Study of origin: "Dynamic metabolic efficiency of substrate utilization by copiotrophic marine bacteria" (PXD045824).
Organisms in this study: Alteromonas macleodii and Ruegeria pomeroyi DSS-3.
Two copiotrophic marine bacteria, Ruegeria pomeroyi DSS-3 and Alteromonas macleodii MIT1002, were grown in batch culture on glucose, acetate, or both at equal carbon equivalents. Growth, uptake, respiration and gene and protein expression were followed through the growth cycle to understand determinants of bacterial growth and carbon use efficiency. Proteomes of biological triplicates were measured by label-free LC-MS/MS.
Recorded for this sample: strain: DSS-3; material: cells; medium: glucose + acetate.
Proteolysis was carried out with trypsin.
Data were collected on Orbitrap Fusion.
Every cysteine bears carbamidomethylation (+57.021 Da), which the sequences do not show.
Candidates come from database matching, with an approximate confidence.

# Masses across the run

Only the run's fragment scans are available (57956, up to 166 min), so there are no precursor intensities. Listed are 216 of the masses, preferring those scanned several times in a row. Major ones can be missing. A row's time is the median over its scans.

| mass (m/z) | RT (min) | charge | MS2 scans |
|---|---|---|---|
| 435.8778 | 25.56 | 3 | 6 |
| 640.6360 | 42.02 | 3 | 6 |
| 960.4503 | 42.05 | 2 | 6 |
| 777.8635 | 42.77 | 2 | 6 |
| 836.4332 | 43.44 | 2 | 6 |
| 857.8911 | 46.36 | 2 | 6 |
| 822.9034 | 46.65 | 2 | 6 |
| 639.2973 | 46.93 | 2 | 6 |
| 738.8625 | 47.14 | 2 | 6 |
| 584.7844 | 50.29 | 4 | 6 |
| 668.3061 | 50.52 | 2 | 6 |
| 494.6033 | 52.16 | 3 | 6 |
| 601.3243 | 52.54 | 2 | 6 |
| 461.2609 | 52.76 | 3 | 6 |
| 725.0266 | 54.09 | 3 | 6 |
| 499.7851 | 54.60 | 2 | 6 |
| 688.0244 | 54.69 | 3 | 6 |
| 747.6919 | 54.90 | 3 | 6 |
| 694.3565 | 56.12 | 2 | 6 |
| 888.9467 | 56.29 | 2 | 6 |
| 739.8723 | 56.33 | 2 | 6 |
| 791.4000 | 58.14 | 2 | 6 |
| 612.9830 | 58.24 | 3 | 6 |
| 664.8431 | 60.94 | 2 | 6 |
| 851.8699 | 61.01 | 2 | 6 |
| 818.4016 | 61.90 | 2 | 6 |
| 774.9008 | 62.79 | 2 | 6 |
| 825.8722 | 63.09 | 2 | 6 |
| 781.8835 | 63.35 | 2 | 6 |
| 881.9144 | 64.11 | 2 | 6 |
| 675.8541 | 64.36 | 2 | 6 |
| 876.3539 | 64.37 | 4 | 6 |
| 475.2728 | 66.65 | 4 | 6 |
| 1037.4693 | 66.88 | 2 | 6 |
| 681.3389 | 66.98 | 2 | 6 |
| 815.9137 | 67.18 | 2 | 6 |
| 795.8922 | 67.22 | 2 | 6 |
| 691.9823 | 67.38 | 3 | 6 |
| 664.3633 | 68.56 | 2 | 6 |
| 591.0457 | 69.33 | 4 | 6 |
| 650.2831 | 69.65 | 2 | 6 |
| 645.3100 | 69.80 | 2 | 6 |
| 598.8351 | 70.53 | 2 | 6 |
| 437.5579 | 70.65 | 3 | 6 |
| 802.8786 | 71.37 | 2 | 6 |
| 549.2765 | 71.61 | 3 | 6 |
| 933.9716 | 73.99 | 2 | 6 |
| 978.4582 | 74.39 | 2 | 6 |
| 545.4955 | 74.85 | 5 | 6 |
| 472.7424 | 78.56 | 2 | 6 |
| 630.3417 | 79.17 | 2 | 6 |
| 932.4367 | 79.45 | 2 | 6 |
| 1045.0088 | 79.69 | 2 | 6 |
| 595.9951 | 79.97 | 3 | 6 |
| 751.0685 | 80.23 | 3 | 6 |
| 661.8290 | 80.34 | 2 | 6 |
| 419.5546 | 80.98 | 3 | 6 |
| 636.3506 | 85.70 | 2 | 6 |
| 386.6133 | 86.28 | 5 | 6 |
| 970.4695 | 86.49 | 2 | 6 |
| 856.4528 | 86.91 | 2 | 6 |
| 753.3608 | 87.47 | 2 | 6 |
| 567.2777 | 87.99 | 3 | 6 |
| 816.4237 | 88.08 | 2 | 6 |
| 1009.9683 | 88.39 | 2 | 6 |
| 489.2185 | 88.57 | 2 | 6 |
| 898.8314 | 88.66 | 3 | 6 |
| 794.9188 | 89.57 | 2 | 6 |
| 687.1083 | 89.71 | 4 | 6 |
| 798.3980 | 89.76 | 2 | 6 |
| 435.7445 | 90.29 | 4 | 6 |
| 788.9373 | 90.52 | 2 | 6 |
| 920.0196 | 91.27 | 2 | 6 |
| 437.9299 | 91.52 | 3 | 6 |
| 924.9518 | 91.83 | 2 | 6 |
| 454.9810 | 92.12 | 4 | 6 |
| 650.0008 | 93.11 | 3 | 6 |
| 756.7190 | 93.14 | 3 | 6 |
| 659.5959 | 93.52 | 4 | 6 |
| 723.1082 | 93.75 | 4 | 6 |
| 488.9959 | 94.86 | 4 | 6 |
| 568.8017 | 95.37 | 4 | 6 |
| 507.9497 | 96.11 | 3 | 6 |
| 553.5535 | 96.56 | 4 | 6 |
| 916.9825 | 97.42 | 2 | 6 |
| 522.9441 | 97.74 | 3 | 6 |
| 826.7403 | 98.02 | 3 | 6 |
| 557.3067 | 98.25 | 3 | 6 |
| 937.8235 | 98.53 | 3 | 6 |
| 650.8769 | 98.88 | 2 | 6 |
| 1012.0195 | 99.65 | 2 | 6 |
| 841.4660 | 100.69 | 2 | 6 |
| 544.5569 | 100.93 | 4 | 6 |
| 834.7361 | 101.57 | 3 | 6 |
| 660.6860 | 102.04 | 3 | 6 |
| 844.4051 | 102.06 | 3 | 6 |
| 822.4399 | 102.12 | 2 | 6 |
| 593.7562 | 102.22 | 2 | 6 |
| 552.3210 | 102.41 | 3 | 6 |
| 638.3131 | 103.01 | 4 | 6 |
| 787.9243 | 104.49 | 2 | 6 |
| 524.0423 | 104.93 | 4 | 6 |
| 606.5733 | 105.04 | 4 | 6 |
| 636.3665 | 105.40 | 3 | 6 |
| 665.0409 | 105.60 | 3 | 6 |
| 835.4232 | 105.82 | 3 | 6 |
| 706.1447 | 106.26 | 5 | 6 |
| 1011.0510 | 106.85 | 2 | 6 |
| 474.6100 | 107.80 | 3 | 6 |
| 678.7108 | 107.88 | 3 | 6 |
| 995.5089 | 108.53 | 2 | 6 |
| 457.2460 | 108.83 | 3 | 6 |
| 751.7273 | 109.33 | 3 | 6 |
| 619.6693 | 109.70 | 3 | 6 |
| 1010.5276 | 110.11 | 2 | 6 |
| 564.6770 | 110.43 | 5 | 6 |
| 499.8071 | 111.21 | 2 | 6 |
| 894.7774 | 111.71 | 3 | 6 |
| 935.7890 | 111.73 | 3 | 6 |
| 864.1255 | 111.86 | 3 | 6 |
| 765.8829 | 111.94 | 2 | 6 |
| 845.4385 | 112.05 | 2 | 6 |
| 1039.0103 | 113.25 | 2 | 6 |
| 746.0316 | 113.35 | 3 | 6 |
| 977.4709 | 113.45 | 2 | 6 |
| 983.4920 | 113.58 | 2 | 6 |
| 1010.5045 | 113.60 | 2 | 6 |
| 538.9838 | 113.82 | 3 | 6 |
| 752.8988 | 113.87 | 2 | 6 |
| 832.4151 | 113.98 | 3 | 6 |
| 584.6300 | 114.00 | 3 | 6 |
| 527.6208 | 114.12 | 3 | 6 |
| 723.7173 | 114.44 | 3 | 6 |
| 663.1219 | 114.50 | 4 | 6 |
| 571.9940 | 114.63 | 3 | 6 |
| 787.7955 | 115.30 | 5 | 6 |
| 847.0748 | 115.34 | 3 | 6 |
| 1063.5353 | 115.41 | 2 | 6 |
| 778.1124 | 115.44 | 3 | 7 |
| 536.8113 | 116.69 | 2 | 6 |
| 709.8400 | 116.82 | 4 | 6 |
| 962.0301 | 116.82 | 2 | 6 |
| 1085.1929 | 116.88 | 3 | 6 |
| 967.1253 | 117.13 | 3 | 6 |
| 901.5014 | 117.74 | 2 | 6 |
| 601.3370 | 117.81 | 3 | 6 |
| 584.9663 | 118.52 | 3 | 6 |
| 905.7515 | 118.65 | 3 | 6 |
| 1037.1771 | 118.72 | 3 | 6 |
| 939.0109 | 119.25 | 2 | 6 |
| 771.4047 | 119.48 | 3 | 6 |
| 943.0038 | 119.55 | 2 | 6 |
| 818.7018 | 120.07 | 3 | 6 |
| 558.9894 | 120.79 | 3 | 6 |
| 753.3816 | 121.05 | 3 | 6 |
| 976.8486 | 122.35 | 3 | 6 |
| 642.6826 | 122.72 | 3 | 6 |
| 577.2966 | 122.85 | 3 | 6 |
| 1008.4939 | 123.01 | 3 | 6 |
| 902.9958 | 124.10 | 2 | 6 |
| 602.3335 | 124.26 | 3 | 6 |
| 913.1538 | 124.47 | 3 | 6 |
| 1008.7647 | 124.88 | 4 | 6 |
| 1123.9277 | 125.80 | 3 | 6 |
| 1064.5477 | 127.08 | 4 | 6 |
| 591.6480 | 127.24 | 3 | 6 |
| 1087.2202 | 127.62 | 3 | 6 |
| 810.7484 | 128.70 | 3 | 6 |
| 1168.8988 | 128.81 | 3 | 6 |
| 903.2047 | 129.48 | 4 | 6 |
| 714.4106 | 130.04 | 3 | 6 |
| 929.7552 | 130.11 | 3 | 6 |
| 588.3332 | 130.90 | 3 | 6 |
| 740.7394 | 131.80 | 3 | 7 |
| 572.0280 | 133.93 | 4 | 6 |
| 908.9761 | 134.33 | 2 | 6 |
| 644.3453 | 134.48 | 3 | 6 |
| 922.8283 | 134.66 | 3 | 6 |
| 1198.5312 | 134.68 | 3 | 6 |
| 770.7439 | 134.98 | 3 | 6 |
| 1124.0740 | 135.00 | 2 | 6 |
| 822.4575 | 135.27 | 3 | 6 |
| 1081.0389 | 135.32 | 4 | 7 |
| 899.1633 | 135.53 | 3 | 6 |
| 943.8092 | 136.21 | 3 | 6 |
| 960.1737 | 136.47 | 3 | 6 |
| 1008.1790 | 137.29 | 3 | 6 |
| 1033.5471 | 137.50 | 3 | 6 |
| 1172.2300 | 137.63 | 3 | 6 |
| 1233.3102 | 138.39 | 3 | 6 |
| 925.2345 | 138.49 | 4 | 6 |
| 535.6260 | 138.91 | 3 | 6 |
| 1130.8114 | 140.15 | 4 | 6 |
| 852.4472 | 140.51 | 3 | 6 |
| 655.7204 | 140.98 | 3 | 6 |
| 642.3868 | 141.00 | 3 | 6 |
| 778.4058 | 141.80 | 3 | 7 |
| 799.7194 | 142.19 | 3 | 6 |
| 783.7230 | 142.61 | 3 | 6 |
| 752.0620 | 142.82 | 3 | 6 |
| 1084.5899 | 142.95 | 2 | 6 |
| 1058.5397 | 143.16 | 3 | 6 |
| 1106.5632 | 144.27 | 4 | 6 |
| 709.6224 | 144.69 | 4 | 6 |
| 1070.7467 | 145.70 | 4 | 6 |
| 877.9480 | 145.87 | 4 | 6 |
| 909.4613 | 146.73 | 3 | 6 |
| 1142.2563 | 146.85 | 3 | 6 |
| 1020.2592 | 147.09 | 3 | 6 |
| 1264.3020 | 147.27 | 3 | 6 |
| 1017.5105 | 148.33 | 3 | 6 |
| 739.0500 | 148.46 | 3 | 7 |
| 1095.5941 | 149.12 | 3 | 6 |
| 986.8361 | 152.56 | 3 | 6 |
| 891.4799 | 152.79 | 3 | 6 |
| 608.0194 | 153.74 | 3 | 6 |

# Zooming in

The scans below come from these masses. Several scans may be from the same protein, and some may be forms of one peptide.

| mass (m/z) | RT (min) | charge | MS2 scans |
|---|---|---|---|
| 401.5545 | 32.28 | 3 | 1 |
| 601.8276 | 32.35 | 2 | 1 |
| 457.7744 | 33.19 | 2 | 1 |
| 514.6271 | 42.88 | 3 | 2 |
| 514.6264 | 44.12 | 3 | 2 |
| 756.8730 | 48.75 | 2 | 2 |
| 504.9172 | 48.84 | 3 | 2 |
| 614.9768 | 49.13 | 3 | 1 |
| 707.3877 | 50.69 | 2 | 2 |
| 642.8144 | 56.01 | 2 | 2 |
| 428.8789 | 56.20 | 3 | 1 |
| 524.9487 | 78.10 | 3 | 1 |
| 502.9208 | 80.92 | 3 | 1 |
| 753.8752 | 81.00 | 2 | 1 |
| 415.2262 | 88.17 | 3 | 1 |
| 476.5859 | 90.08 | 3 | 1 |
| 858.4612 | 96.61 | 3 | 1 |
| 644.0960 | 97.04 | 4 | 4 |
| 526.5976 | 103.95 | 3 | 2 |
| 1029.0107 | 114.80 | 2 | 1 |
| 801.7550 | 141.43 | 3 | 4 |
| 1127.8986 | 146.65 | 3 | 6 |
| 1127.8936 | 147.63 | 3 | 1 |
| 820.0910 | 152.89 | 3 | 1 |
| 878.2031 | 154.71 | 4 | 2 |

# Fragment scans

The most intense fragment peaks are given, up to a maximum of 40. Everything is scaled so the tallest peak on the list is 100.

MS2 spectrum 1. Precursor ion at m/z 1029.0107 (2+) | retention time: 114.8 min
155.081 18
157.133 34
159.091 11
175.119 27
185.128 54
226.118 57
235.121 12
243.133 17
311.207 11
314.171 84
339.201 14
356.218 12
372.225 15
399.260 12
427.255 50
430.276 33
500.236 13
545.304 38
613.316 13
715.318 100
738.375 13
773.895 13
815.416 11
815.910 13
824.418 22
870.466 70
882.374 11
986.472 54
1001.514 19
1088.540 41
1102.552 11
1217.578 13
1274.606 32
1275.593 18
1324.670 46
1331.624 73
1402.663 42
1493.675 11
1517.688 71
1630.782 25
Candidates, best first:
- AIELIDAGGESMPLDDLAAR | 99%
Labelled peaks:
155.081 18 unassigned
157.133 34 a2
159.091 11 unassigned
175.119 27 y1
185.128 54 b2
226.118 57 unassigned
235.121 12 unassigned
243.133 17 int IE
311.207 11 unassigned
314.171 84 b3
339.201 14 unassigned
356.218 12 int IEL
372.225 15 unassigned
399.260 12 a4
427.255 50 b4
430.276 33 y4
500.236 13 unassigned
545.304 38 y5
613.316 13 unassigned
715.318 100 unassigned
738.375 13 unassigned
773.895 13 unassigned
815.416 11 unassigned
815.910 13 unassigned
824.418 22 unassigned
870.466 70 y8
882.374 11 unassigned
986.472 54 unassigned
1001.514 19 y9
1088.540 41 y10
1102.552 11 unassigned
1217.578 13 y11
1274.606 32 y12
1275.593 18 unassigned
1324.670 46 unassigned
1331.624 73 y13
1402.663 42 y14
1493.675 11 unassigned
1517.688 71 y15
1630.782 25 y16

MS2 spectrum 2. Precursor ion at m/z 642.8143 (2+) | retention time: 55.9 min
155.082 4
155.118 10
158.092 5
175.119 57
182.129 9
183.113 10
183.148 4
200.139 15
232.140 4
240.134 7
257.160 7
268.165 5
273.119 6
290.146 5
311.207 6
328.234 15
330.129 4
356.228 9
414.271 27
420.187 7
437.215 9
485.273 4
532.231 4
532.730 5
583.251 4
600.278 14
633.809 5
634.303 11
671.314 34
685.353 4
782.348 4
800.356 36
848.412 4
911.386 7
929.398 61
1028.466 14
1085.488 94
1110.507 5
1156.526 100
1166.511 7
Candidates, best first:
- KAGVEEAYFDR | 99%
Labelled peaks:
155.082 4 unassigned
155.118 10 unassigned
158.092 5 y1-17
175.119 57 y1
182.129 9 b2-18
183.113 10 b2-17
183.148 4 unassigned
200.139 15 b2
232.140 4 unassigned
240.134 7 b3-17
257.160 7 b3
268.165 5 unassigned
273.119 6 y2-17
290.146 5 y2
311.207 6 unassigned
328.234 15 a4
330.129 4 int EEA
356.228 9 b4
414.271 27 unassigned
420.187 7 y3-17
437.215 9 y3
485.273 4 b5
532.231 4 unassigned
532.730 5 unassigned
583.251 4 y4-17
600.278 14 y4
633.809 5 parent-18^2
634.303 11 parent-17^2
671.314 34 y5
685.353 4 b7
782.348 4 y6-18
800.356 36 y6
848.412 4 b8
911.386 7 y7-18
929.398 61 y7
1028.466 14 y8
1085.488 94 y9
1110.507 5 b10
1156.526 100 y10
1166.511 7 unassigned

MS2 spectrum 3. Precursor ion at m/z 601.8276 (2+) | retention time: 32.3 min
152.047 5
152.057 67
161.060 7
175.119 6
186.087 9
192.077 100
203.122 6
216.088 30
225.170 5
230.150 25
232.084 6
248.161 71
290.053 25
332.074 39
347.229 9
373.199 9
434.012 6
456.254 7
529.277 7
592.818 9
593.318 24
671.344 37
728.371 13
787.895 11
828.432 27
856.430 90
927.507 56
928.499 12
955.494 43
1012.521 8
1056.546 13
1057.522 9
Candidates, best first:
- RIGESGAGQVTK | 99%
Labelled peaks:
152.047 5 unassigned
152.057 67 unassigned
161.060 7 unassigned
175.119 6 unassigned
186.087 9 int GQ
192.077 100 unassigned
203.122 6 unassigned
216.088 30 unassigned
225.170 5 unassigned
230.150 25 y2-18
232.084 6 unassigned
248.161 71 y2
290.053 25 unassigned
332.074 39 unassigned
347.229 9 y3
373.199 9 unassigned
434.012 6 unassigned
456.254 7 b4
529.277 7 unassigned
592.818 9 parent-18^2
593.318 24 parent-17^2
671.344 37 b7
728.371 13 b8
787.895 11 unassigned
828.432 27 a9
856.430 90 b9
927.507 56 a10
928.499 12 unassigned
955.494 43 b10
1012.521 8 unassigned
1056.546 13 b11
1057.522 9 unassigned

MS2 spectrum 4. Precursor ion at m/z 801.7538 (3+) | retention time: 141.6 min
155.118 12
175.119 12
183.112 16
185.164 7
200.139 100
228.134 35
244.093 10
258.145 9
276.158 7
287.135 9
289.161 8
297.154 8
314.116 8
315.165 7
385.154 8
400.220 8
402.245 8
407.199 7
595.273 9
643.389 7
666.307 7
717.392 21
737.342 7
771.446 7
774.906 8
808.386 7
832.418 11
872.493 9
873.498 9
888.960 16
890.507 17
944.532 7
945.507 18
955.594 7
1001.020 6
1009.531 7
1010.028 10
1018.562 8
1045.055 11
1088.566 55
Candidates, best first:
- NISAQLIDDVRGVTLAAASTMEK | 99%
Labelled peaks:
155.118 12 unassigned
175.119 12 unassigned
183.112 16 unassigned
185.164 7 unassigned
200.139 100 a2
228.134 35 b2
244.093 10 unassigned
258.145 9 y2-18
276.158 7 y2
287.135 9 int SAQ
289.161 8 unassigned
297.154 8 b3-18
314.116 8 unassigned
315.165 7 b3
385.154 8 unassigned
400.220 8 int ISAQ
402.245 8 unassigned
407.199 7 y3
595.273 9 y5
643.389 7 unassigned
666.307 7 y6
717.392 21 y14^2
737.342 7 y7
771.446 7 unassigned
774.906 8 y15^2
808.386 7 y8
832.418 11 y16^2
872.493 9 unassigned
873.498 9 unassigned
888.960 16 y17^2
890.507 17 unassigned
944.532 7 unassigned
945.507 18 y18^2
955.594 7 unassigned
1001.020 6 y19-17^2
1009.531 7 y19^2
1010.028 10 y19^2+i
1018.562 8 unassigned
1045.055 11 y20^2
1088.566 55 y21^2

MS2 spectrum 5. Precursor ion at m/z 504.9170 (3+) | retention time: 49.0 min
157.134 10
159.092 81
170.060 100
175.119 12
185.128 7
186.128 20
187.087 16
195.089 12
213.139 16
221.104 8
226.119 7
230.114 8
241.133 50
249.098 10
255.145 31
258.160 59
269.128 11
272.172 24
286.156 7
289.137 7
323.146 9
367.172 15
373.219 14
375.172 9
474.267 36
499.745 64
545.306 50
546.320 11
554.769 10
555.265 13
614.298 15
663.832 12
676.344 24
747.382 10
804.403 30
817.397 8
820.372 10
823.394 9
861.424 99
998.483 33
Candidates, best first:
- WVTQHGGAMATTPR | 99%
Labelled peaks:
157.134 10 unassigned
159.092 81 imm. W
170.060 100 unassigned
175.119 12 y1
185.128 7 unassigned
186.128 20 unassigned
187.087 16 unassigned
195.089 12 int HG
213.139 16 unassigned
221.104 8 unassigned
226.119 7 unassigned
230.114 8 int TQ
241.133 50 unassigned
249.098 10 unassigned
255.145 31 y2-17
258.160 59 a2
269.128 11 unassigned
272.172 24 y2
286.156 7 b2
289.137 7 unassigned
323.146 9 int QHG
367.172 15 int TQH
373.219 14 y3
375.172 9 b7-17^2
474.267 36 y4
499.745 64 y10^2
545.306 50 y5
546.320 11 unassigned
554.769 10 y11-18^2
555.265 13 y11-17^2
614.298 15 y12^2
663.832 12 y13^2
676.344 24 y6
747.382 10 y7
804.403 30 y8
817.397 8 unassigned
820.372 10 b8-17
823.394 9 unassigned
861.424 99 y9
998.483 33 y10

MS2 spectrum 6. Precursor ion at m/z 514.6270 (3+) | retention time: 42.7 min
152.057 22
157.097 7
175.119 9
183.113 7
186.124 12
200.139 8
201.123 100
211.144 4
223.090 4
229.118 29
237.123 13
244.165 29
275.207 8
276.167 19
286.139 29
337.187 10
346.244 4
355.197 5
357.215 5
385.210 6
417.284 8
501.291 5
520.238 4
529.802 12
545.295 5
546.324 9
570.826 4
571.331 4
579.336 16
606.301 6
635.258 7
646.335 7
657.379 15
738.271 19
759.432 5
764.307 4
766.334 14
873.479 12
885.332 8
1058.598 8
Candidates, best first:
- DLGVVGKNNVEAAKK | 99%
Labelled peaks:
152.057 22 unassigned
157.097 7 int GV
175.119 9 unassigned
183.113 7 unassigned
186.124 12 int GK
200.139 8 int AK
201.123 100 a2
211.144 4 unassigned
223.090 4 unassigned
229.118 29 b2
237.123 13 unassigned
244.165 29 unassigned
275.207 8 y2
276.167 19 unassigned
286.139 29 b3
337.187 10 unassigned
346.244 4 y3
355.197 5 unassigned
357.215 5 a4
385.210 6 b4
417.284 8 y4
501.291 5 y9^2
520.238 4 unassigned
529.802 12 y10^2
545.295 5 unassigned
546.324 9 y5
570.826 4 y11-17^2
571.331 4 y11-17^2+i
579.336 16 y11^2
606.301 6 unassigned
635.258 7 unassigned
646.335 7 unassigned
657.379 15 y13^2
738.271 19 unassigned
759.432 5 y7
764.307 4 unassigned
766.334 14 unassigned
873.479 12 y8
885.332 8 unassigned
1058.598 8 y10

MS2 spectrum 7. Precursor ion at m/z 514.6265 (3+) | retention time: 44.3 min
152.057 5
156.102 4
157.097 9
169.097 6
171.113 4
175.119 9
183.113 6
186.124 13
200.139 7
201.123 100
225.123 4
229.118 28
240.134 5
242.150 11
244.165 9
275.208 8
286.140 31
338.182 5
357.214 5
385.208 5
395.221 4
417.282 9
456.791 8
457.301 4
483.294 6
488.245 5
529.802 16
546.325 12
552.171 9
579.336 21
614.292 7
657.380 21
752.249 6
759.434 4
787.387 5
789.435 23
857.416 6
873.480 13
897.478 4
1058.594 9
The same precursor as scan 6, but 2 min later. The peaks in common include scan 6's y4, y5, y7, y8, y10, y10^2, y11^2 and y13^2.
Candidates, best first:
- DLGVVGKNNVEAAKK | 99%
Labelled peaks:
152.057 5 unassigned
156.102 4 unassigned
157.097 9 int GV
169.097 6 unassigned
171.113 4 int LG
175.119 9 unassigned
183.113 6 unassigned
186.124 13 int GK
200.139 7 int AK
201.123 100 a2
225.123 4 unassigned
229.118 28 b2
240.134 5 unassigned
242.150 11 unassigned
244.165 9 unassigned
275.208 8 y2
286.140 31 b3
338.182 5 unassigned
357.214 5 a4
385.208 5 b4
395.221 4 unassigned
417.282 9 y4
456.791 8 unassigned
457.301 4 unassigned
483.294 6 unassigned
488.245 5 unassigned
529.802 16 y10^2
546.325 12 y5
552.171 9 unassigned
579.336 21 y11^2
614.292 7 unassigned
657.380 21 y13^2
752.249 6 unassigned
759.434 4 y7
787.387 5 unassigned
789.435 23 unassigned
857.416 6 unassigned
873.480 13 y8
897.478 4 b9
1058.594 9 y10

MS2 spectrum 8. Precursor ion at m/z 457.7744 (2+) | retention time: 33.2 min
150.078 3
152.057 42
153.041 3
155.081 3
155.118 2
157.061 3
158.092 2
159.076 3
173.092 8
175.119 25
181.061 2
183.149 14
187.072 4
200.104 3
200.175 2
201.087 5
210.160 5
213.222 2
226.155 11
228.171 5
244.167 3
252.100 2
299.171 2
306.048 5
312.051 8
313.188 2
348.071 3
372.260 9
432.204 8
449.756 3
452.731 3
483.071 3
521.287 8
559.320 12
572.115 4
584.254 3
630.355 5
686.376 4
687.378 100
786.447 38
Candidates, best first:
- KVGAAIAER | 99%
Labelled peaks:
150.078 3 unassigned
152.057 42 unassigned
153.041 3 unassigned
155.081 3 unassigned
155.118 2 unassigned
157.061 3 unassigned
158.092 2 y1-17
159.076 3 unassigned
173.092 8 int AE-28
175.119 25 y1
181.061 2 unassigned
183.149 14 unassigned
187.072 4 unassigned
200.104 3 int GAA
200.175 2 a2
201.087 5 int AE
210.160 5 b2-18
213.222 2 unassigned
226.155 11 unassigned
228.171 5 b2
244.167 3 unassigned
252.100 2 unassigned
299.171 2 int VGAA
306.048 5 unassigned
312.051 8 unassigned
313.188 2 int GAAI
348.071 3 unassigned
372.260 9 unassigned
432.204 8 unassigned
449.756 3 unassigned
452.731 3 unassigned
483.071 3 unassigned
521.287 8 unassigned
559.320 12 y5
572.115 4 unassigned
584.254 3 unassigned
630.355 5 y6
686.376 4 unassigned
687.378 100 y7
786.447 38 y8

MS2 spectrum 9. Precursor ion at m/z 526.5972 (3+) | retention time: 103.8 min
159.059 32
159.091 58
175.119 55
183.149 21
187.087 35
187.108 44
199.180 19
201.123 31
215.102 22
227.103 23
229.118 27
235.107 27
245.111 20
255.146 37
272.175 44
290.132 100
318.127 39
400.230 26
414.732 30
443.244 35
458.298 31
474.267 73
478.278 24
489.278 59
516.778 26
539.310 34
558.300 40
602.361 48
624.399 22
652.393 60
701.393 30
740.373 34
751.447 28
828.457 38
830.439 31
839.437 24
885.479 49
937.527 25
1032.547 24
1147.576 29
Candidates, best first:
- MWIDFGPEIGERK | 99%
Labelled peaks:
159.059 32 unassigned
159.091 58 imm. W
175.119 55 unassigned
183.149 21 unassigned
187.087 35 unassigned
187.108 44 unassigned
199.180 19 unassigned
201.123 31 unassigned
215.102 22 unassigned
227.103 23 unassigned
229.118 27 unassigned
235.107 27 unassigned
245.111 20 unassigned
255.146 37 unassigned
272.175 44 unassigned
290.132 100 a2
318.127 39 b2
400.230 26 unassigned
414.732 30 y7^2
443.244 35 y8^2
458.298 31 unassigned
474.267 73 unassigned
478.278 24 unassigned
489.278 59 y4
516.778 26 y9^2
539.310 34 unassigned
558.300 40 unassigned
602.361 48 y5
624.399 22 unassigned
652.393 60 unassigned
701.393 30 unassigned
740.373 34 unassigned
751.447 28 unassigned
828.457 38 y7
830.439 31 unassigned
839.437 24 unassigned
885.479 49 y8
937.527 25 unassigned
1032.547 24 y9
1147.576 29 y10

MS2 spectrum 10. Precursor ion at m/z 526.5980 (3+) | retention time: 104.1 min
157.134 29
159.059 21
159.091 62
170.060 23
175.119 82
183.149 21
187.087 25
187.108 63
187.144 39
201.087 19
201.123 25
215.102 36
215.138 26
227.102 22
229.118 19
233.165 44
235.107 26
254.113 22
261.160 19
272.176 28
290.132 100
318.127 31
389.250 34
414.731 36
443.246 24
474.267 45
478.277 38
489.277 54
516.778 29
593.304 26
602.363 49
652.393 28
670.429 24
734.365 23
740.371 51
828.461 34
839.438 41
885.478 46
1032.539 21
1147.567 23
Same precursor as scan 9 and at about the same time. The peaks in common include that scan's y5, y7, y7^2, y8, y8^2, y9, y9^2 and y10.
Candidates, best first:
- MWIDFGPEIGERK | 99%
Labelled peaks:
157.134 29 unassigned
159.059 21 unassigned
159.091 62 imm. W
170.060 23 unassigned
175.119 82 unassigned
183.149 21 unassigned
187.087 25 unassigned
187.108 63 unassigned
187.144 39 unassigned
201.087 19 unassigned
201.123 25 unassigned
215.102 36 unassigned
215.138 26 unassigned
227.102 22 unassigned
229.118 19 unassigned
233.165 44 unassigned
235.107 26 unassigned
254.113 22 unassigned
261.160 19 unassigned
272.176 28 unassigned
290.132 100 a2
318.127 31 b2
389.250 34 unassigned
414.731 36 y7^2
443.246 24 y8^2
474.267 45 unassigned
478.277 38 unassigned
489.277 54 y4
516.778 29 y9^2
593.304 26 unassigned
602.363 49 y5
652.393 28 unassigned
670.429 24 unassigned
734.365 23 unassigned
740.371 51 unassigned
828.461 34 y7
839.438 41 unassigned
885.478 46 y8
1032.539 21 y9
1147.567 23 y10

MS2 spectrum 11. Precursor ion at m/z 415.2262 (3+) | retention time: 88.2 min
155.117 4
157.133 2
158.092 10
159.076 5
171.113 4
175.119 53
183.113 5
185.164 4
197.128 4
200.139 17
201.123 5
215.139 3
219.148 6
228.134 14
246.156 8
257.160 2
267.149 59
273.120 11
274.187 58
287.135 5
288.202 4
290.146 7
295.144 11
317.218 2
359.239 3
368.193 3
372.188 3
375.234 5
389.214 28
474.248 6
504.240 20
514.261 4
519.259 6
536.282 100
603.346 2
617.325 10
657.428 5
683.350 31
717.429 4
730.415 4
Candidates, best first:
- NISAQLIDDVR | 99%
Labelled peaks:
155.117 4 unassigned
157.133 2 unassigned
158.092 10 y1-17
159.076 5 int SA
171.113 4 unassigned
175.119 53 y1
183.113 5 int IS-18
185.164 4 unassigned
197.128 4 unassigned
200.139 17 a2
201.123 5 int IS
215.139 3 unassigned
219.148 6 unassigned
228.134 14 b2
246.156 8 unassigned
257.160 2 y2-17
267.149 59 unassigned
273.120 11 unassigned
274.187 58 y2
287.135 5 int SAQ
288.202 4 unassigned
290.146 7 unassigned
295.144 11 unassigned
317.218 2 unassigned
359.239 3 unassigned
368.193 3 b4-18
372.188 3 y3-17
375.234 5 unassigned
389.214 28 y3
474.248 6 unassigned
504.240 20 y4
514.261 4 b5
519.259 6 unassigned
536.282 100 unassigned
603.346 2 unassigned
617.325 10 y5
657.428 5 unassigned
683.350 31 unassigned
717.429 4 unassigned
730.415 4 y6

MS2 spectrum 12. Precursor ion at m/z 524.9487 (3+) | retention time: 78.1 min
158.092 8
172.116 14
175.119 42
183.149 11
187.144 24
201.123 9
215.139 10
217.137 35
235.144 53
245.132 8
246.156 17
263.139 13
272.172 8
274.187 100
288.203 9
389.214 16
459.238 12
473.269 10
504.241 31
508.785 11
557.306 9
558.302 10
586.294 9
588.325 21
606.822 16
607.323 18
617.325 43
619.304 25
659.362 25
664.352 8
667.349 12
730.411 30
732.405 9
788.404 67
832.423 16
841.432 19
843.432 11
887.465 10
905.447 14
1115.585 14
Compared with scan 11, the neutral mass is about 329.17 Da heavier. Recurring here: scan 11's y1, y2, y3, y4, y5 and y6. Moved by the same mass: scan 11's b2 to 557.306 (b5 here), b5 to 843.432 (b8 here).
Candidates, best first:
- SNKNISAQLIDDVR | 99%
Labelled peaks:
158.092 8 y1-17
172.116 14 unassigned
175.119 42 y1
183.149 11 unassigned
187.144 24 unassigned
201.123 9 unassigned
215.139 10 unassigned
217.137 35 unassigned
235.144 53 unassigned
245.132 8 unassigned
246.156 17 unassigned
263.139 13 unassigned
272.172 8 unassigned
274.187 100 y2
288.203 9 unassigned
389.214 16 y3
459.238 12 unassigned
473.269 10 unassigned
504.241 31 y4
508.785 11 unassigned
557.306 9 b5
558.302 10 unassigned
586.294 9 unassigned
588.325 21 unassigned
606.822 16 unassigned
607.323 18 unassigned
617.325 43 y5
619.304 25 unassigned
659.362 25 unassigned
664.352 8 unassigned
667.349 12 unassigned
730.411 30 y6
732.405 9 unassigned
788.404 67 unassigned
832.423 16 unassigned
841.432 19 unassigned
843.432 11 b8
887.465 10 unassigned
905.447 14 unassigned
1115.585 14 unassigned

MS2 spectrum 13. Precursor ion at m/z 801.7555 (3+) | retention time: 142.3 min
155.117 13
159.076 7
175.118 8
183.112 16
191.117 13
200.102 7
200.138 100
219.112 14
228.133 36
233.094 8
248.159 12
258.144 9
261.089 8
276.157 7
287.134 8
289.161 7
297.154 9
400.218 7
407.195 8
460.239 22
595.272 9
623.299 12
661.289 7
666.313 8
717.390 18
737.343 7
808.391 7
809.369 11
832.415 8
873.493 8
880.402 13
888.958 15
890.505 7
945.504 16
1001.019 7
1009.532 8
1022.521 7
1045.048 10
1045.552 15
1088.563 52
Same precursor as scan 4. Recurring here: scan 4's y8, y14^2, y16^2, y17^2, y18^2, y19^2, y20^2 and y21^2.
Candidates, best first:
- NISAQLIDDVRGVTLAAASTMEK | 99%
Labelled peaks:
155.117 13 unassigned
159.076 7 int SA
175.118 8 unassigned
183.112 16 unassigned
191.117 13 unassigned
200.102 7 int AQ
200.138 100 a2
219.112 14 unassigned
228.133 36 b2
233.094 8 int TM
248.159 12 unassigned
258.144 9 y2-18
261.089 8 int ME
276.157 7 y2
287.134 8 int SAQ
289.161 7 unassigned
297.154 9 b3-18
400.218 7 int ISAQ
407.195 8 y3
460.239 22 unassigned
595.272 9 y5
623.299 12 unassigned
661.289 7 unassigned
666.313 8 y6
717.390 18 y14^2
737.343 7 y7
808.391 7 y8
809.369 11 unassigned
832.415 8 y16^2
873.493 8 unassigned
880.402 13 unassigned
888.958 15 y17^2
890.505 7 unassigned
945.504 16 y18^2
1001.019 7 y19-17^2
1009.532 8 y19^2
1022.521 7 y10
1045.048 10 y20^2
1045.552 15 y20^2+i
1088.563 52 y21^2

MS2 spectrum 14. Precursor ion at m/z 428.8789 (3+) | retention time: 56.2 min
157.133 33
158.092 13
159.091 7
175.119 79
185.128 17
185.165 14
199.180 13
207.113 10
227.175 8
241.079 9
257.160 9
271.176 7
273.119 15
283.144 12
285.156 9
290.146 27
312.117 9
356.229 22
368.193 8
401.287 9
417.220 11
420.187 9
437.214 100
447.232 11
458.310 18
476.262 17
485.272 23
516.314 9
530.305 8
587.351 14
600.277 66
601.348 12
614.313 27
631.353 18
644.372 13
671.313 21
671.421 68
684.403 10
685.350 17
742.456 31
Same neutral mass as scan 2, in a different charge state and at about the same time. Shared peaks include that scan's b4, b5, b7, y1, y2, y3, y4 and y5.
Candidates, best first:
- KAGVEEAYFDR | 99%
Labelled peaks:
157.133 33 unassigned
158.092 13 y1-17
159.091 7 unassigned
175.119 79 y1
185.128 17 unassigned
185.165 14 unassigned
199.180 13 unassigned
207.113 10 unassigned
227.175 8 unassigned
241.079 9 unassigned
257.160 9 b3
271.176 7 unassigned
273.119 15 y2-17
283.144 12 unassigned
285.156 9 unassigned
290.146 27 y2
312.117 9 unassigned
356.229 22 b4
368.193 8 unassigned
401.287 9 unassigned
417.220 11 unassigned
420.187 9 y3-17
437.214 100 y3
447.232 11 unassigned
458.310 18 unassigned
476.262 17 unassigned
485.272 23 b5
516.314 9 unassigned
530.305 8 unassigned
587.351 14 unassigned
600.277 66 y4
601.348 12 unassigned
614.313 27 b6
631.353 18 unassigned
644.372 13 unassigned
671.313 21 y5
671.421 68 unassigned
684.403 10 unassigned
685.350 17 b7
742.456 31 unassigned

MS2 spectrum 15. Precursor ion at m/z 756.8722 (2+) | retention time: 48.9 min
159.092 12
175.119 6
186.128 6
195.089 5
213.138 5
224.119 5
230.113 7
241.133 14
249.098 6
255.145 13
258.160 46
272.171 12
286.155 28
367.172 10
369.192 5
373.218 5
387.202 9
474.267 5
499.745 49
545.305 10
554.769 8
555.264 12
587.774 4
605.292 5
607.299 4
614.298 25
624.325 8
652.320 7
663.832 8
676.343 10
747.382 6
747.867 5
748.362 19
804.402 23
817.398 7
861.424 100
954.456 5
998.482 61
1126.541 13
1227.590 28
Same neutral mass as scan 5, in a different charge state and at about the same time. Recurring here: scan 5's y6, y7, y8, y9, y10, y10^2, y12^2 and y13^2.
Candidates, best first:
- WVTQHGGAMATTPR | 99%
Labelled peaks:
159.092 12 imm. W
175.119 6 y1
186.128 6 unassigned
195.089 5 int HG
213.138 5 unassigned
224.119 5 unassigned
230.113 7 int TQ
241.133 14 unassigned
249.098 6 unassigned
255.145 13 y2-17
258.160 46 a2
272.171 12 y2
286.155 28 b2
367.172 10 int TQH
369.192 5 b3-18
373.218 5 y3
387.202 9 b3
474.267 5 y4
499.745 49 y10^2
545.305 10 y5
554.769 8 y11-18^2
555.264 12 y11-17^2
587.774 4 unassigned
605.292 5 y12-18^2
607.299 4 unassigned
614.298 25 y12^2
624.325 8 a5
652.320 7 b5
663.832 8 y13^2
676.343 10 y6
747.382 6 y7
747.867 5 parent-18^2
748.362 19 parent-17^2
804.402 23 y8
817.398 7 unassigned
861.424 100 y9
954.456 5 unassigned
998.482 61 y10
1126.541 13 y11
1227.590 28 y12

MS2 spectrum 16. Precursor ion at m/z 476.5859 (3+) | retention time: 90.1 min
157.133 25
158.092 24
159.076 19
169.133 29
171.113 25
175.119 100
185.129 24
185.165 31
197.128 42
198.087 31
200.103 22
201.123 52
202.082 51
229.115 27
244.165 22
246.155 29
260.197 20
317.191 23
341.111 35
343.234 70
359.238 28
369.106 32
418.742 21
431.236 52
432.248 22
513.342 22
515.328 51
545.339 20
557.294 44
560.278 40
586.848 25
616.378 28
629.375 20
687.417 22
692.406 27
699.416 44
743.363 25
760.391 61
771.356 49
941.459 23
Candidates, best first:
- SGGLGGYHWGLPVK | 90%
Labelled peaks:
157.133 25 unassigned
158.092 24 unassigned
159.076 19 unassigned
169.133 29 unassigned
171.113 25 unassigned
175.119 100 unassigned
185.129 24 unassigned
185.165 31 unassigned
197.128 42 unassigned
198.087 31 unassigned
200.103 22 unassigned
201.123 52 unassigned
202.082 51 b3
229.115 27 unassigned
244.165 22 unassigned
246.155 29 unassigned
260.197 20 unassigned
317.191 23 unassigned
341.111 35 unassigned
343.234 70 y3
359.238 28 unassigned
369.106 32 unassigned
418.742 21 y7^2
431.236 52 unassigned
432.248 22 unassigned
513.342 22 y5
515.328 51 unassigned
545.339 20 unassigned
557.294 44 y10^2
560.278 40 unassigned
586.848 25 unassigned
616.378 28 unassigned
629.375 20 unassigned
687.417 22 unassigned
692.406 27 unassigned
699.416 44 y6
743.363 25 unassigned
760.391 61 unassigned
771.356 49 unassigned
941.459 23 unassigned

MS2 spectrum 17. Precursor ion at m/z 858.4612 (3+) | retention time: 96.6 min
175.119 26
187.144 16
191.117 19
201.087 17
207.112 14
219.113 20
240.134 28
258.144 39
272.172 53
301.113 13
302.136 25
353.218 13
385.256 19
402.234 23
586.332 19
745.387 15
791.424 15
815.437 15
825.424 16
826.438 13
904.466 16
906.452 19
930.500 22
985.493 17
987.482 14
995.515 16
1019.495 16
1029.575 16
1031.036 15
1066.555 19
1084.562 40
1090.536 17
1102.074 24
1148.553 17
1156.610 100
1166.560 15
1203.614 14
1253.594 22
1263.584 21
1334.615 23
Candidates, best first:
- GVTLAAASTMEKDLGVVGKNNVEAAK | 90%
Labelled peaks:
175.119 26 unassigned
187.144 16 unassigned
191.117 19 unassigned
201.087 17 unassigned
207.112 14 unassigned
219.113 20 unassigned
240.134 28 b3-18
258.144 39 b3
272.172 53 unassigned
301.113 13 unassigned
302.136 25 unassigned
353.218 13 b4-18
385.256 19 unassigned
402.234 23 unassigned
586.332 19 unassigned
745.387 15 y7
791.424 15 unassigned
815.437 15 unassigned
825.424 16 unassigned
826.438 13 unassigned
904.466 16 unassigned
906.452 19 unassigned
930.500 22 y9
985.493 17 unassigned
987.482 14 unassigned
995.515 16 y19^2
1019.495 16 unassigned
1029.575 16 y10
1031.036 15 y20^2
1066.555 19 y21^2
1084.562 40 unassigned
1090.536 17 unassigned
1102.074 24 y22^2
1148.553 17 unassigned
1156.610 100 unassigned
1166.560 15 unassigned
1203.614 14 unassigned
1253.594 22 unassigned
1263.584 21 unassigned
1334.615 23 unassigned

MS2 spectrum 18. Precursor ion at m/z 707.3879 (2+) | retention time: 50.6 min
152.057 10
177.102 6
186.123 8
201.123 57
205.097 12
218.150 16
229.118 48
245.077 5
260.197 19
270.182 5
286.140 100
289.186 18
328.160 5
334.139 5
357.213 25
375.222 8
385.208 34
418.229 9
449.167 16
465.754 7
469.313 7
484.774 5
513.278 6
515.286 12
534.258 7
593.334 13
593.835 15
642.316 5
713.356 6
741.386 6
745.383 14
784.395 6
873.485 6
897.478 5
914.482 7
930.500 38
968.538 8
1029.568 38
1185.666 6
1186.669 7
Compared with scan 7, this peptide measures about 128.10 Da lighter. Shared peaks include that scan's b2, b3, b4 and b9. Moved by the same mass, divided by the ion's charge: that scan's y4 to 289.186 (y3 here), y5 to 418.229 (y4 here), y8 to 745.383 (y7 here), y10 to 930.500 (y9 here), y10^2 to 465.754 (y9^2 here).
Candidates, best first:
- DLGVVGKNNVEAAK | 99%
Labelled peaks:
152.057 10 unassigned
177.102 6 unassigned
186.123 8 int GK
201.123 57 a2
205.097 12 unassigned
218.150 16 y2
229.118 48 b2
245.077 5 unassigned
260.197 19 unassigned
270.182 5 int LGV
286.140 100 b3
289.186 18 y3
328.160 5 int NNV
334.139 5 unassigned
357.213 25 a4
375.222 8 unassigned
385.208 34 b4
418.229 9 y4
449.167 16 unassigned
465.754 7 y9^2
469.313 7 unassigned
484.774 5 unassigned
513.278 6 unassigned
515.286 12 y10^2
534.258 7 unassigned
593.334 13 y12^2
593.835 15 y12^2+i
642.316 5 unassigned
713.356 6 unassigned
741.386 6 unassigned
745.383 14 y7
784.395 6 unassigned
873.485 6 y8
897.478 5 b9
914.482 7 unassigned
930.500 38 y9
968.538 8 unassigned
1029.568 38 y10
1185.666 6 y12
1186.669 7 y12+i

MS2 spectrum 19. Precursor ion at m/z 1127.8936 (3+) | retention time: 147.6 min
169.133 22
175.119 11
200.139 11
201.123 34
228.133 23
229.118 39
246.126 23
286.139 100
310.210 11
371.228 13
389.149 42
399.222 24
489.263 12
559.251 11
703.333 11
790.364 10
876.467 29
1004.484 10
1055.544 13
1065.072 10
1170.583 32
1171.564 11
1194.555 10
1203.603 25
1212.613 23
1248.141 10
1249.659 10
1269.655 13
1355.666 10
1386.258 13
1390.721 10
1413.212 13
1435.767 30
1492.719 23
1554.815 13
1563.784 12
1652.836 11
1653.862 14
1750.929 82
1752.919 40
Candidates, best first:
- DLGICLDTANETGASLPVTALVDQFYKDVQK | 90%
Labelled peaks:
169.133 22 unassigned
175.119 11 unassigned
200.139 11 int VQ-28
201.123 34 a2
228.133 23 int VQ
229.118 39 b2
246.126 23 unassigned
286.139 100 b3
310.210 11 int LPV
371.228 13 a4
389.149 42 int CLD
399.222 24 b4
489.263 12 y4
559.251 11 b5
703.333 11 unassigned
790.364 10 unassigned
876.467 29 unassigned
1004.484 10 unassigned
1055.544 13 y8
1065.072 10 unassigned
1170.583 32 y9
1171.564 11 unassigned
1194.555 10 unassigned
1203.603 25 y22-17^2
1212.613 23 unassigned
1248.141 10 unassigned
1249.659 10 unassigned
1269.655 13 y10
1355.666 10 y25^2
1386.258 13 unassigned
1390.721 10 unassigned
1413.212 13 unassigned
1435.767 30 y12-18
1492.719 23 unassigned
1554.815 13 y13
1563.784 12 unassigned
1652.836 11 unassigned
1653.862 14 y14
1750.929 82 y15
1752.919 40 unassigned

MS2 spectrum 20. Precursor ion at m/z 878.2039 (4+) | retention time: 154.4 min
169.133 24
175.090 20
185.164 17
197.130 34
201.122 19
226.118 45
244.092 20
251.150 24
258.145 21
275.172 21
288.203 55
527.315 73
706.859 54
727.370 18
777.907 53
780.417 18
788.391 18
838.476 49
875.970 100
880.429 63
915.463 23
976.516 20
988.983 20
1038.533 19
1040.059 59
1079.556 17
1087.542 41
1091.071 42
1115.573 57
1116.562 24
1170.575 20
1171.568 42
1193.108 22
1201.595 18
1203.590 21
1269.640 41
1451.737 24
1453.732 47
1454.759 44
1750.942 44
Against scan 19, this peptide measures about 128.13 Da heavier. Shared peaks include scan 19's y9, y10 and y15.
Candidates, best first:
- KDLGICLDTANETGASLPVTALVDQFYKDVQK | 90%
Labelled peaks:
169.133 24 int PV-28
175.090 20 unassigned
185.164 17 unassigned
197.130 34 int PV
201.122 19 int SL
226.118 45 b2-18
244.092 20 int NE
251.150 24 unassigned
258.145 21 y2-17
275.172 21 y2
288.203 55 unassigned
527.315 73 b5
706.859 54 unassigned
727.370 18 unassigned
777.907 53 y13^2
780.417 18 y6
788.391 18 unassigned
838.476 49 unassigned
875.970 100 y15^2
880.429 63 b17^2
915.463 23 b8
976.516 20 unassigned
988.983 20 unassigned
1038.533 19 y8-17
1040.059 59 y19^2
1079.556 17 unassigned
1087.542 41 b10
1091.071 42 unassigned
1115.573 57 unassigned
1116.562 24 unassigned
1170.575 20 y9
1171.568 42 unassigned
1193.108 22 unassigned
1201.595 18 b11
1203.590 21 y22-17^2
1269.640 41 y10
1451.737 24 unassigned
1453.732 47 unassigned
1454.759 44 unassigned
1750.942 44 y15

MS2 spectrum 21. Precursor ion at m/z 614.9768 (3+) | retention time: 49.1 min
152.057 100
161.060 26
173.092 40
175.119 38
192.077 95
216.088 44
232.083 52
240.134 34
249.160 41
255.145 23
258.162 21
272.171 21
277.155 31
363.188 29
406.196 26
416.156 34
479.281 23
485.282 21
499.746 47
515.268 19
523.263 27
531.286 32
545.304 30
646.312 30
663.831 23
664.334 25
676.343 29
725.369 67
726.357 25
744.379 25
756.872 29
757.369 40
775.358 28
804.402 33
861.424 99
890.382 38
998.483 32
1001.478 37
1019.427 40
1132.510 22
Candidates, best first:
- AEKWVTQHGGAMATTPR with an M+2 precursor | 99%
Labelled peaks:
152.057 100 unassigned
161.060 26 unassigned
173.092 40 a2
175.119 38 y1
192.077 95 unassigned
216.088 44 unassigned
232.083 52 unassigned
240.134 34 unassigned
249.160 41 unassigned
255.145 23 y2-17
258.162 21 unassigned
272.171 21 y2
277.155 31 unassigned
363.188 29 unassigned
406.196 26 unassigned
416.156 34 unassigned
479.281 23 unassigned
485.282 21 unassigned
499.746 47 y10^2
515.268 19 unassigned
523.263 27 unassigned
531.286 32 unassigned
545.304 30 y5
646.312 30 unassigned
663.831 23 y13^2
664.334 25 y13^2+i
676.343 29 y6
725.369 67 unassigned
726.357 25 unassigned
744.379 25 unassigned
756.872 29 y14^2
757.369 40 y14^2+i
775.358 28 unassigned
804.402 33 y8
861.424 99 y9
890.382 38 unassigned
998.483 32 y10
1001.478 37 unassigned
1019.427 40 unassigned
1132.510 22 unassigned

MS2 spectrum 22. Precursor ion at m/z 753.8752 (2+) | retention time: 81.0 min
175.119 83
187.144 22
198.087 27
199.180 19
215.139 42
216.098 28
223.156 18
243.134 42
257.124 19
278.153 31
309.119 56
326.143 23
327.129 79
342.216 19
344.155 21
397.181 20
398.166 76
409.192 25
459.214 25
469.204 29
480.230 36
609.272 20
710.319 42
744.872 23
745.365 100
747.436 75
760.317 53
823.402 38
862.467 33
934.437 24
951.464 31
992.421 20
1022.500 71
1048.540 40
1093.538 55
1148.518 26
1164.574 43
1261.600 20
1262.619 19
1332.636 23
Candidates, best first:
- MGGGRWDTSSLLAR | 90%
Labelled peaks:
175.119 83 y1
187.144 22 unassigned
198.087 27 unassigned
199.180 19 unassigned
215.139 42 unassigned
216.098 28 unassigned
223.156 18 unassigned
243.134 42 unassigned
257.124 19 unassigned
278.153 31 unassigned
309.119 56 unassigned
326.143 23 unassigned
327.129 79 unassigned
342.216 19 y3-17
344.155 21 unassigned
397.181 20 unassigned
398.166 76 unassigned
409.192 25 unassigned
459.214 25 b5
469.204 29 unassigned
480.230 36 unassigned
609.272 20 unassigned
710.319 42 unassigned
744.872 23 parent-18^2
745.365 100 parent-17^2
747.436 75 y7
760.317 53 b7
823.402 38 unassigned
862.467 33 y8
934.437 24 unassigned
951.464 31 unassigned
992.421 20 unassigned
1022.500 71 unassigned
1048.540 40 y9
1093.538 55 unassigned
1148.518 26 b11
1164.574 43 unassigned
1261.600 20 b12
1262.619 19 unassigned
1332.636 23 b13
Apparently also in the isolation window: QSQAAAQLTEAMMK, charge 2, m/z 754.36; its peaks: b2 216.098, y2 278.153, b3 344.155, y3 409.192, y4 480.230, y5 609.272, y6 710.319, y7 823.402, y8 951.464, y9 1022.500, y10 1093.538, y11 1164.574

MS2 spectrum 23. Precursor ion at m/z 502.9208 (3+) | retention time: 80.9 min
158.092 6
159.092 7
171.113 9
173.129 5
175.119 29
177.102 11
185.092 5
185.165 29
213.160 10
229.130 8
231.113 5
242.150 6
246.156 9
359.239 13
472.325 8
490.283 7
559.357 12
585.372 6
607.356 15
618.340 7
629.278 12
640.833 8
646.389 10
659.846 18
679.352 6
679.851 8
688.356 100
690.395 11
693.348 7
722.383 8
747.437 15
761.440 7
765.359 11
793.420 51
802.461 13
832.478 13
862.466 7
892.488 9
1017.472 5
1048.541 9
The same neutral mass as scan 22, at another charge and at about the same time. The peaks in common include scan 22's y1, y7, y8 and y9.
Candidates, best first:
- MGGGRWDTSSLLAR | 99%
Labelled peaks:
158.092 6 y1-17
159.092 7 imm. W
171.113 9 unassigned
173.129 5 unassigned
175.119 29 y1
177.102 11 unassigned
185.092 5 unassigned
185.165 29 unassigned
213.160 10 unassigned
229.130 8 y2-17
231.113 5 unassigned
242.150 6 unassigned
246.156 9 y2
359.239 13 y3
472.325 8 y4
490.283 7 unassigned
559.357 12 y5
585.372 6 unassigned
607.356 15 unassigned
618.340 7 unassigned
629.278 12 unassigned
640.833 8 unassigned
646.389 10 y6
659.846 18 y12^2
679.352 6 y13-18^2
679.851 8 y13-17^2
688.356 100 y13^2
690.395 11 unassigned
693.348 7 unassigned
722.383 8 unassigned
747.437 15 y7
761.440 7 unassigned
765.359 11 unassigned
793.420 51 unassigned
802.461 13 unassigned
832.478 13 unassigned
862.466 7 y8
892.488 9 unassigned
1017.472 5 unassigned
1048.541 9 y9

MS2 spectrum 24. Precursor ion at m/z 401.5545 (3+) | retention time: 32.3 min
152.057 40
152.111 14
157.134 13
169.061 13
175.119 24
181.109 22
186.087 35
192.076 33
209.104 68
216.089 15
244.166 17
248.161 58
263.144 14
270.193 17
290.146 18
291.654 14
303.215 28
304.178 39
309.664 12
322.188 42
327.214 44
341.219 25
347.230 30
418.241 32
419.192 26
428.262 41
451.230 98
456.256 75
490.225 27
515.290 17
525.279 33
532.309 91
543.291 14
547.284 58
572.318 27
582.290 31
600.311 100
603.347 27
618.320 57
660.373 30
The same neutral mass as scan 3, in a different charge state and at about the same time. Shared peaks include scan 3's b4, y2 and y3.
Candidates, best first:
- RIGESGAGQVTK | 99%
Labelled peaks:
152.057 40 unassigned
152.111 14 unassigned
157.134 13 unassigned
169.061 13 unassigned
175.119 24 unassigned
181.109 22 unassigned
186.087 35 int GQ
192.076 33 unassigned
209.104 68 unassigned
216.089 15 unassigned
244.166 17 unassigned
248.161 58 y2
263.144 14 b5-18^2
270.193 17 b2
290.146 18 unassigned
291.654 14 b6-18^2
303.215 28 unassigned
304.178 39 unassigned
309.664 12 unassigned
322.188 42 unassigned
327.214 44 b3
341.219 25 unassigned
347.230 30 y3
418.241 32 unassigned
419.192 26 unassigned
428.262 41 a4
451.230 98 unassigned
456.256 75 b4
490.225 27 unassigned
515.290 17 unassigned
525.279 33 b5-18
532.309 91 y5
543.291 14 b5
547.284 58 unassigned
572.318 27 a6
582.290 31 unassigned
600.311 100 b6
603.347 27 y6
618.320 57 unassigned
660.373 30 y7
Apparently also in the isolation window: HAIEMAEDRK, charge 3, m/z 400.53; its peaks: b2 209.104, y2 303.215, b3 322.188, y3 418.241, b4 451.230, y4 547.284, y5 618.320

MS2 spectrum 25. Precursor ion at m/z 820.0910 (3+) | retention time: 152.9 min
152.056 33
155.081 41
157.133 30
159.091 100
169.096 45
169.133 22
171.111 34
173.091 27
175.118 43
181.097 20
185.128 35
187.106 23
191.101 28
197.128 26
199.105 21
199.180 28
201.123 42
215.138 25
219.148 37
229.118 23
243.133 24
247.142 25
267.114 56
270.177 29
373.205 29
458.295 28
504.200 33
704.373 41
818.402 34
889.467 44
Candidates, best first: none found

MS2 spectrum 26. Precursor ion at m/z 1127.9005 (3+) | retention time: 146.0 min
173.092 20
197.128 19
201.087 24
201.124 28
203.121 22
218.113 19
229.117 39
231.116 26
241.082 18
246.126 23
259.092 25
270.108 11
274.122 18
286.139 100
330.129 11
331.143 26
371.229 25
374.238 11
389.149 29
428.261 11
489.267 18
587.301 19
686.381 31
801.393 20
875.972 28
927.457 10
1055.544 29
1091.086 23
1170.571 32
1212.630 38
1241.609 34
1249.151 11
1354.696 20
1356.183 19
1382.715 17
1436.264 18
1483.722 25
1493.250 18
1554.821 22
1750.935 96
Same precursor as scan 19, but 2 min earlier. The peaks in common include scan 19's b2, b3, y4, y8, y9, y13 and y15.
Candidates, best first:
- DLGICLDTANETGASLPVTALVDQFYKDVQK | 90%
Labelled peaks:
173.092 20 int TA
197.128 19 int PV
201.087 24 unassigned
201.124 28 a2
203.121 22 unassigned
218.113 19 unassigned
229.117 39 b2
231.116 26 unassigned
241.082 18 unassigned
246.126 23 int IC-28
259.092 25 unassigned
270.108 11 unassigned
274.122 18 int IC
286.139 100 b3
330.129 11 unassigned
331.143 26 int GIC
371.229 25 unassigned
374.238 11 y3
389.149 29 int CLD
428.261 11 unassigned
489.267 18 y4
587.301 19 unassigned
686.381 31 unassigned
801.393 20 unassigned
875.972 28 y15^2
927.457 10 unassigned
1055.544 29 y8
1091.086 23 unassigned
1170.571 32 y9
1212.630 38 unassigned
1241.609 34 unassigned
1249.151 11 unassigned
1354.696 20 unassigned
1356.183 19 unassigned
1382.715 17 y11
1436.264 18 unassigned
1483.722 25 y27-17^2
1493.250 18 unassigned
1554.821 22 y13
1750.935 96 y15

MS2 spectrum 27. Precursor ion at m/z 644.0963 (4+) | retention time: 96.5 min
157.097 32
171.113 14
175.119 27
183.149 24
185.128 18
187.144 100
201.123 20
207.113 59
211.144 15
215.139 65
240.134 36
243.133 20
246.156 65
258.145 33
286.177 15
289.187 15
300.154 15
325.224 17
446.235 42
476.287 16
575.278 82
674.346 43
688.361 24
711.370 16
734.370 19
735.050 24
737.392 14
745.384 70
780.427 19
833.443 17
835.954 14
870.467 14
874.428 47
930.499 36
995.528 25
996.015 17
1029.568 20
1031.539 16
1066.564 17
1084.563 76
The same neutral mass as scan 17, at another charge and at about the same time. Shared peaks include scan 17's b3, y7, y9, y10 and y21^2.
Candidates, best first:
- GVTLAAASTMEKDLGVVGKNNVEAAK | 90%
Labelled peaks:
157.097 32 b2
171.113 14 unassigned
175.119 27 unassigned
183.149 24 unassigned
185.128 18 unassigned
187.144 100 unassigned
201.123 20 y2-17
207.113 59 unassigned
211.144 15 unassigned
215.139 65 unassigned
240.134 36 b3-18
243.133 20 unassigned
246.156 65 unassigned
258.145 33 b3
286.177 15 int TLA
289.187 15 y3
300.154 15 int VEA
325.224 17 unassigned
446.235 42 unassigned
476.287 16 unassigned
575.278 82 unassigned
674.346 43 unassigned
688.361 24 unassigned
711.370 16 y21^3
734.370 19 unassigned
735.050 24 y22^3
737.392 14 unassigned
745.384 70 y7
780.427 19 unassigned
833.443 17 unassigned
835.954 14 y16^2
870.467 14 unassigned
874.428 47 unassigned
930.499 36 y9
995.528 25 unassigned
996.015 17 unassigned
1029.568 20 y10
1031.539 16 unassigned
1066.564 17 y21^2
1084.563 76 unassigned
Apparently also in the isolation window: AYKLEEVAADKAAKPLEAVEAEAR, charge 4, m/z 643.85; its peaks: y1 175.119, y2 246.156, y4 446.235, b4 476.287, y5 575.278, y6 674.346, b6 734.370, b7 833.443, y8 874.428, y10 1084.563

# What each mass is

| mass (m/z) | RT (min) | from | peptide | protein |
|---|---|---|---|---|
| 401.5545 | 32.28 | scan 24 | RIGESGAGQVTK | 6-phosphogluconate dehydrogenase domain protein (Q5LVB0) |
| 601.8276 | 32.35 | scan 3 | RIGESGAGQVTK | 6-phosphogluconate dehydrogenase domain protein (Q5LVB0) |
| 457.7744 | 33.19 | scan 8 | KVGAAIAER | rplR |
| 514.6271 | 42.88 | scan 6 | DLGVVGKNNVEAAKK | rplR |
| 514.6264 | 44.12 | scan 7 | DLGVVGKNNVEAAKK | rplR |
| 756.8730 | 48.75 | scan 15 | WVTQHGGAMATTPR | 6-phosphogluconate dehydrogenase domain protein (Q5LVB0) |
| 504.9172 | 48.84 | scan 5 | WVTQHGGAMATTPR | 6-phosphogluconate dehydrogenase domain protein (Q5LVB0) |
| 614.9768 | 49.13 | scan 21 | AEKWVTQHGGAMATTPR with an M+2 precursor | 6-phosphogluconate dehydrogenase domain protein (Q5LVB0) |
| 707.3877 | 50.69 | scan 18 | DLGVVGKNNVEAAK | rplR |
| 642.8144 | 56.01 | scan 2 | KAGVEEAYFDR | rplR |
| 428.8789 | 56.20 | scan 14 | KAGVEEAYFDR | rplR |
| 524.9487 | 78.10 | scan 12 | SNKNISAQLIDDVR | rplR |
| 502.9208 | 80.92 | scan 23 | MGGGRWDTSSLLAR | 6-phosphogluconate dehydrogenase domain protein (Q5LVB0) |
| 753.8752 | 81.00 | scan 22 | MGGGRWDTSSLLAR | 6-phosphogluconate dehydrogenase domain protein (Q5LVB0) |
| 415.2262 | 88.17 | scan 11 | NISAQLIDDVR | rplR |
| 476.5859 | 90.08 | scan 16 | SGGLGGYHWGLPVK | methylated-DNA--[protein]-cysteine S-methyltransferase (Q5LMI5) |
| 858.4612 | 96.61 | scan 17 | GVTLAAASTMEKDLGVVGKNNVEAAK | rplR |
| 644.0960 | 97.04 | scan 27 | GVTLAAASTMEKDLGVVGKNNVEAAK | rplR |
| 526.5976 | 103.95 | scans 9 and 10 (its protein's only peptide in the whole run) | MWIDFGPEIGERK | csaA (rests on one peptide) |
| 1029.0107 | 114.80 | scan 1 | AIELIDAGGESMPLDDLAAR | methylated-DNA--[protein]-cysteine S-methyltransferase (Q5LMI5) |
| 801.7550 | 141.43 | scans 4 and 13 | NISAQLIDDVRGVTLAAASTMEK | rplR |
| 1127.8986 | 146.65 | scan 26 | DLGICLDTANETGASLPVTALVDQFYKDVQK | 6-phosphogluconate dehydrogenase domain protein (Q5LVB0) |
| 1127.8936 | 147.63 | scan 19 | DLGICLDTANETGASLPVTALVDQFYKDVQK | 6-phosphogluconate dehydrogenase domain protein (Q5LVB0) |
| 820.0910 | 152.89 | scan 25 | unknown | - |
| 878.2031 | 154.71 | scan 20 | KDLGICLDTANETGASLPVTALVDQFYKDVQK | 6-phosphogluconate dehydrogenase domain protein (Q5LVB0) |

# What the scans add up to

- Scans 1 and 16: 2 peptides of methylated-DNA--[protein]-cysteine S-methyltransferase (SPO3578, Q5LMI5). These scans cover residues 18-37 and 257-270 of its 283 residues.
- Scans 2, 4, 6, 7, 8, 11, 12, 13, 14, 17, 18 and 27: 8 peptides of Large ribosomal subunit protein uL18 (rplR, Q5LW42). These scans cover residues 35-83 and 86-96 of its 119 residues.
- Scans 3, 5, 15, 19, 20, 21, 22, 23, 24 and 26: 6 peptides of 6-phosphogluconate dehydrogenase domain protein (SPO0792, Q5LVB0). These scans cover residues 37-53, 161-172 and 240-285 of its 290 residues.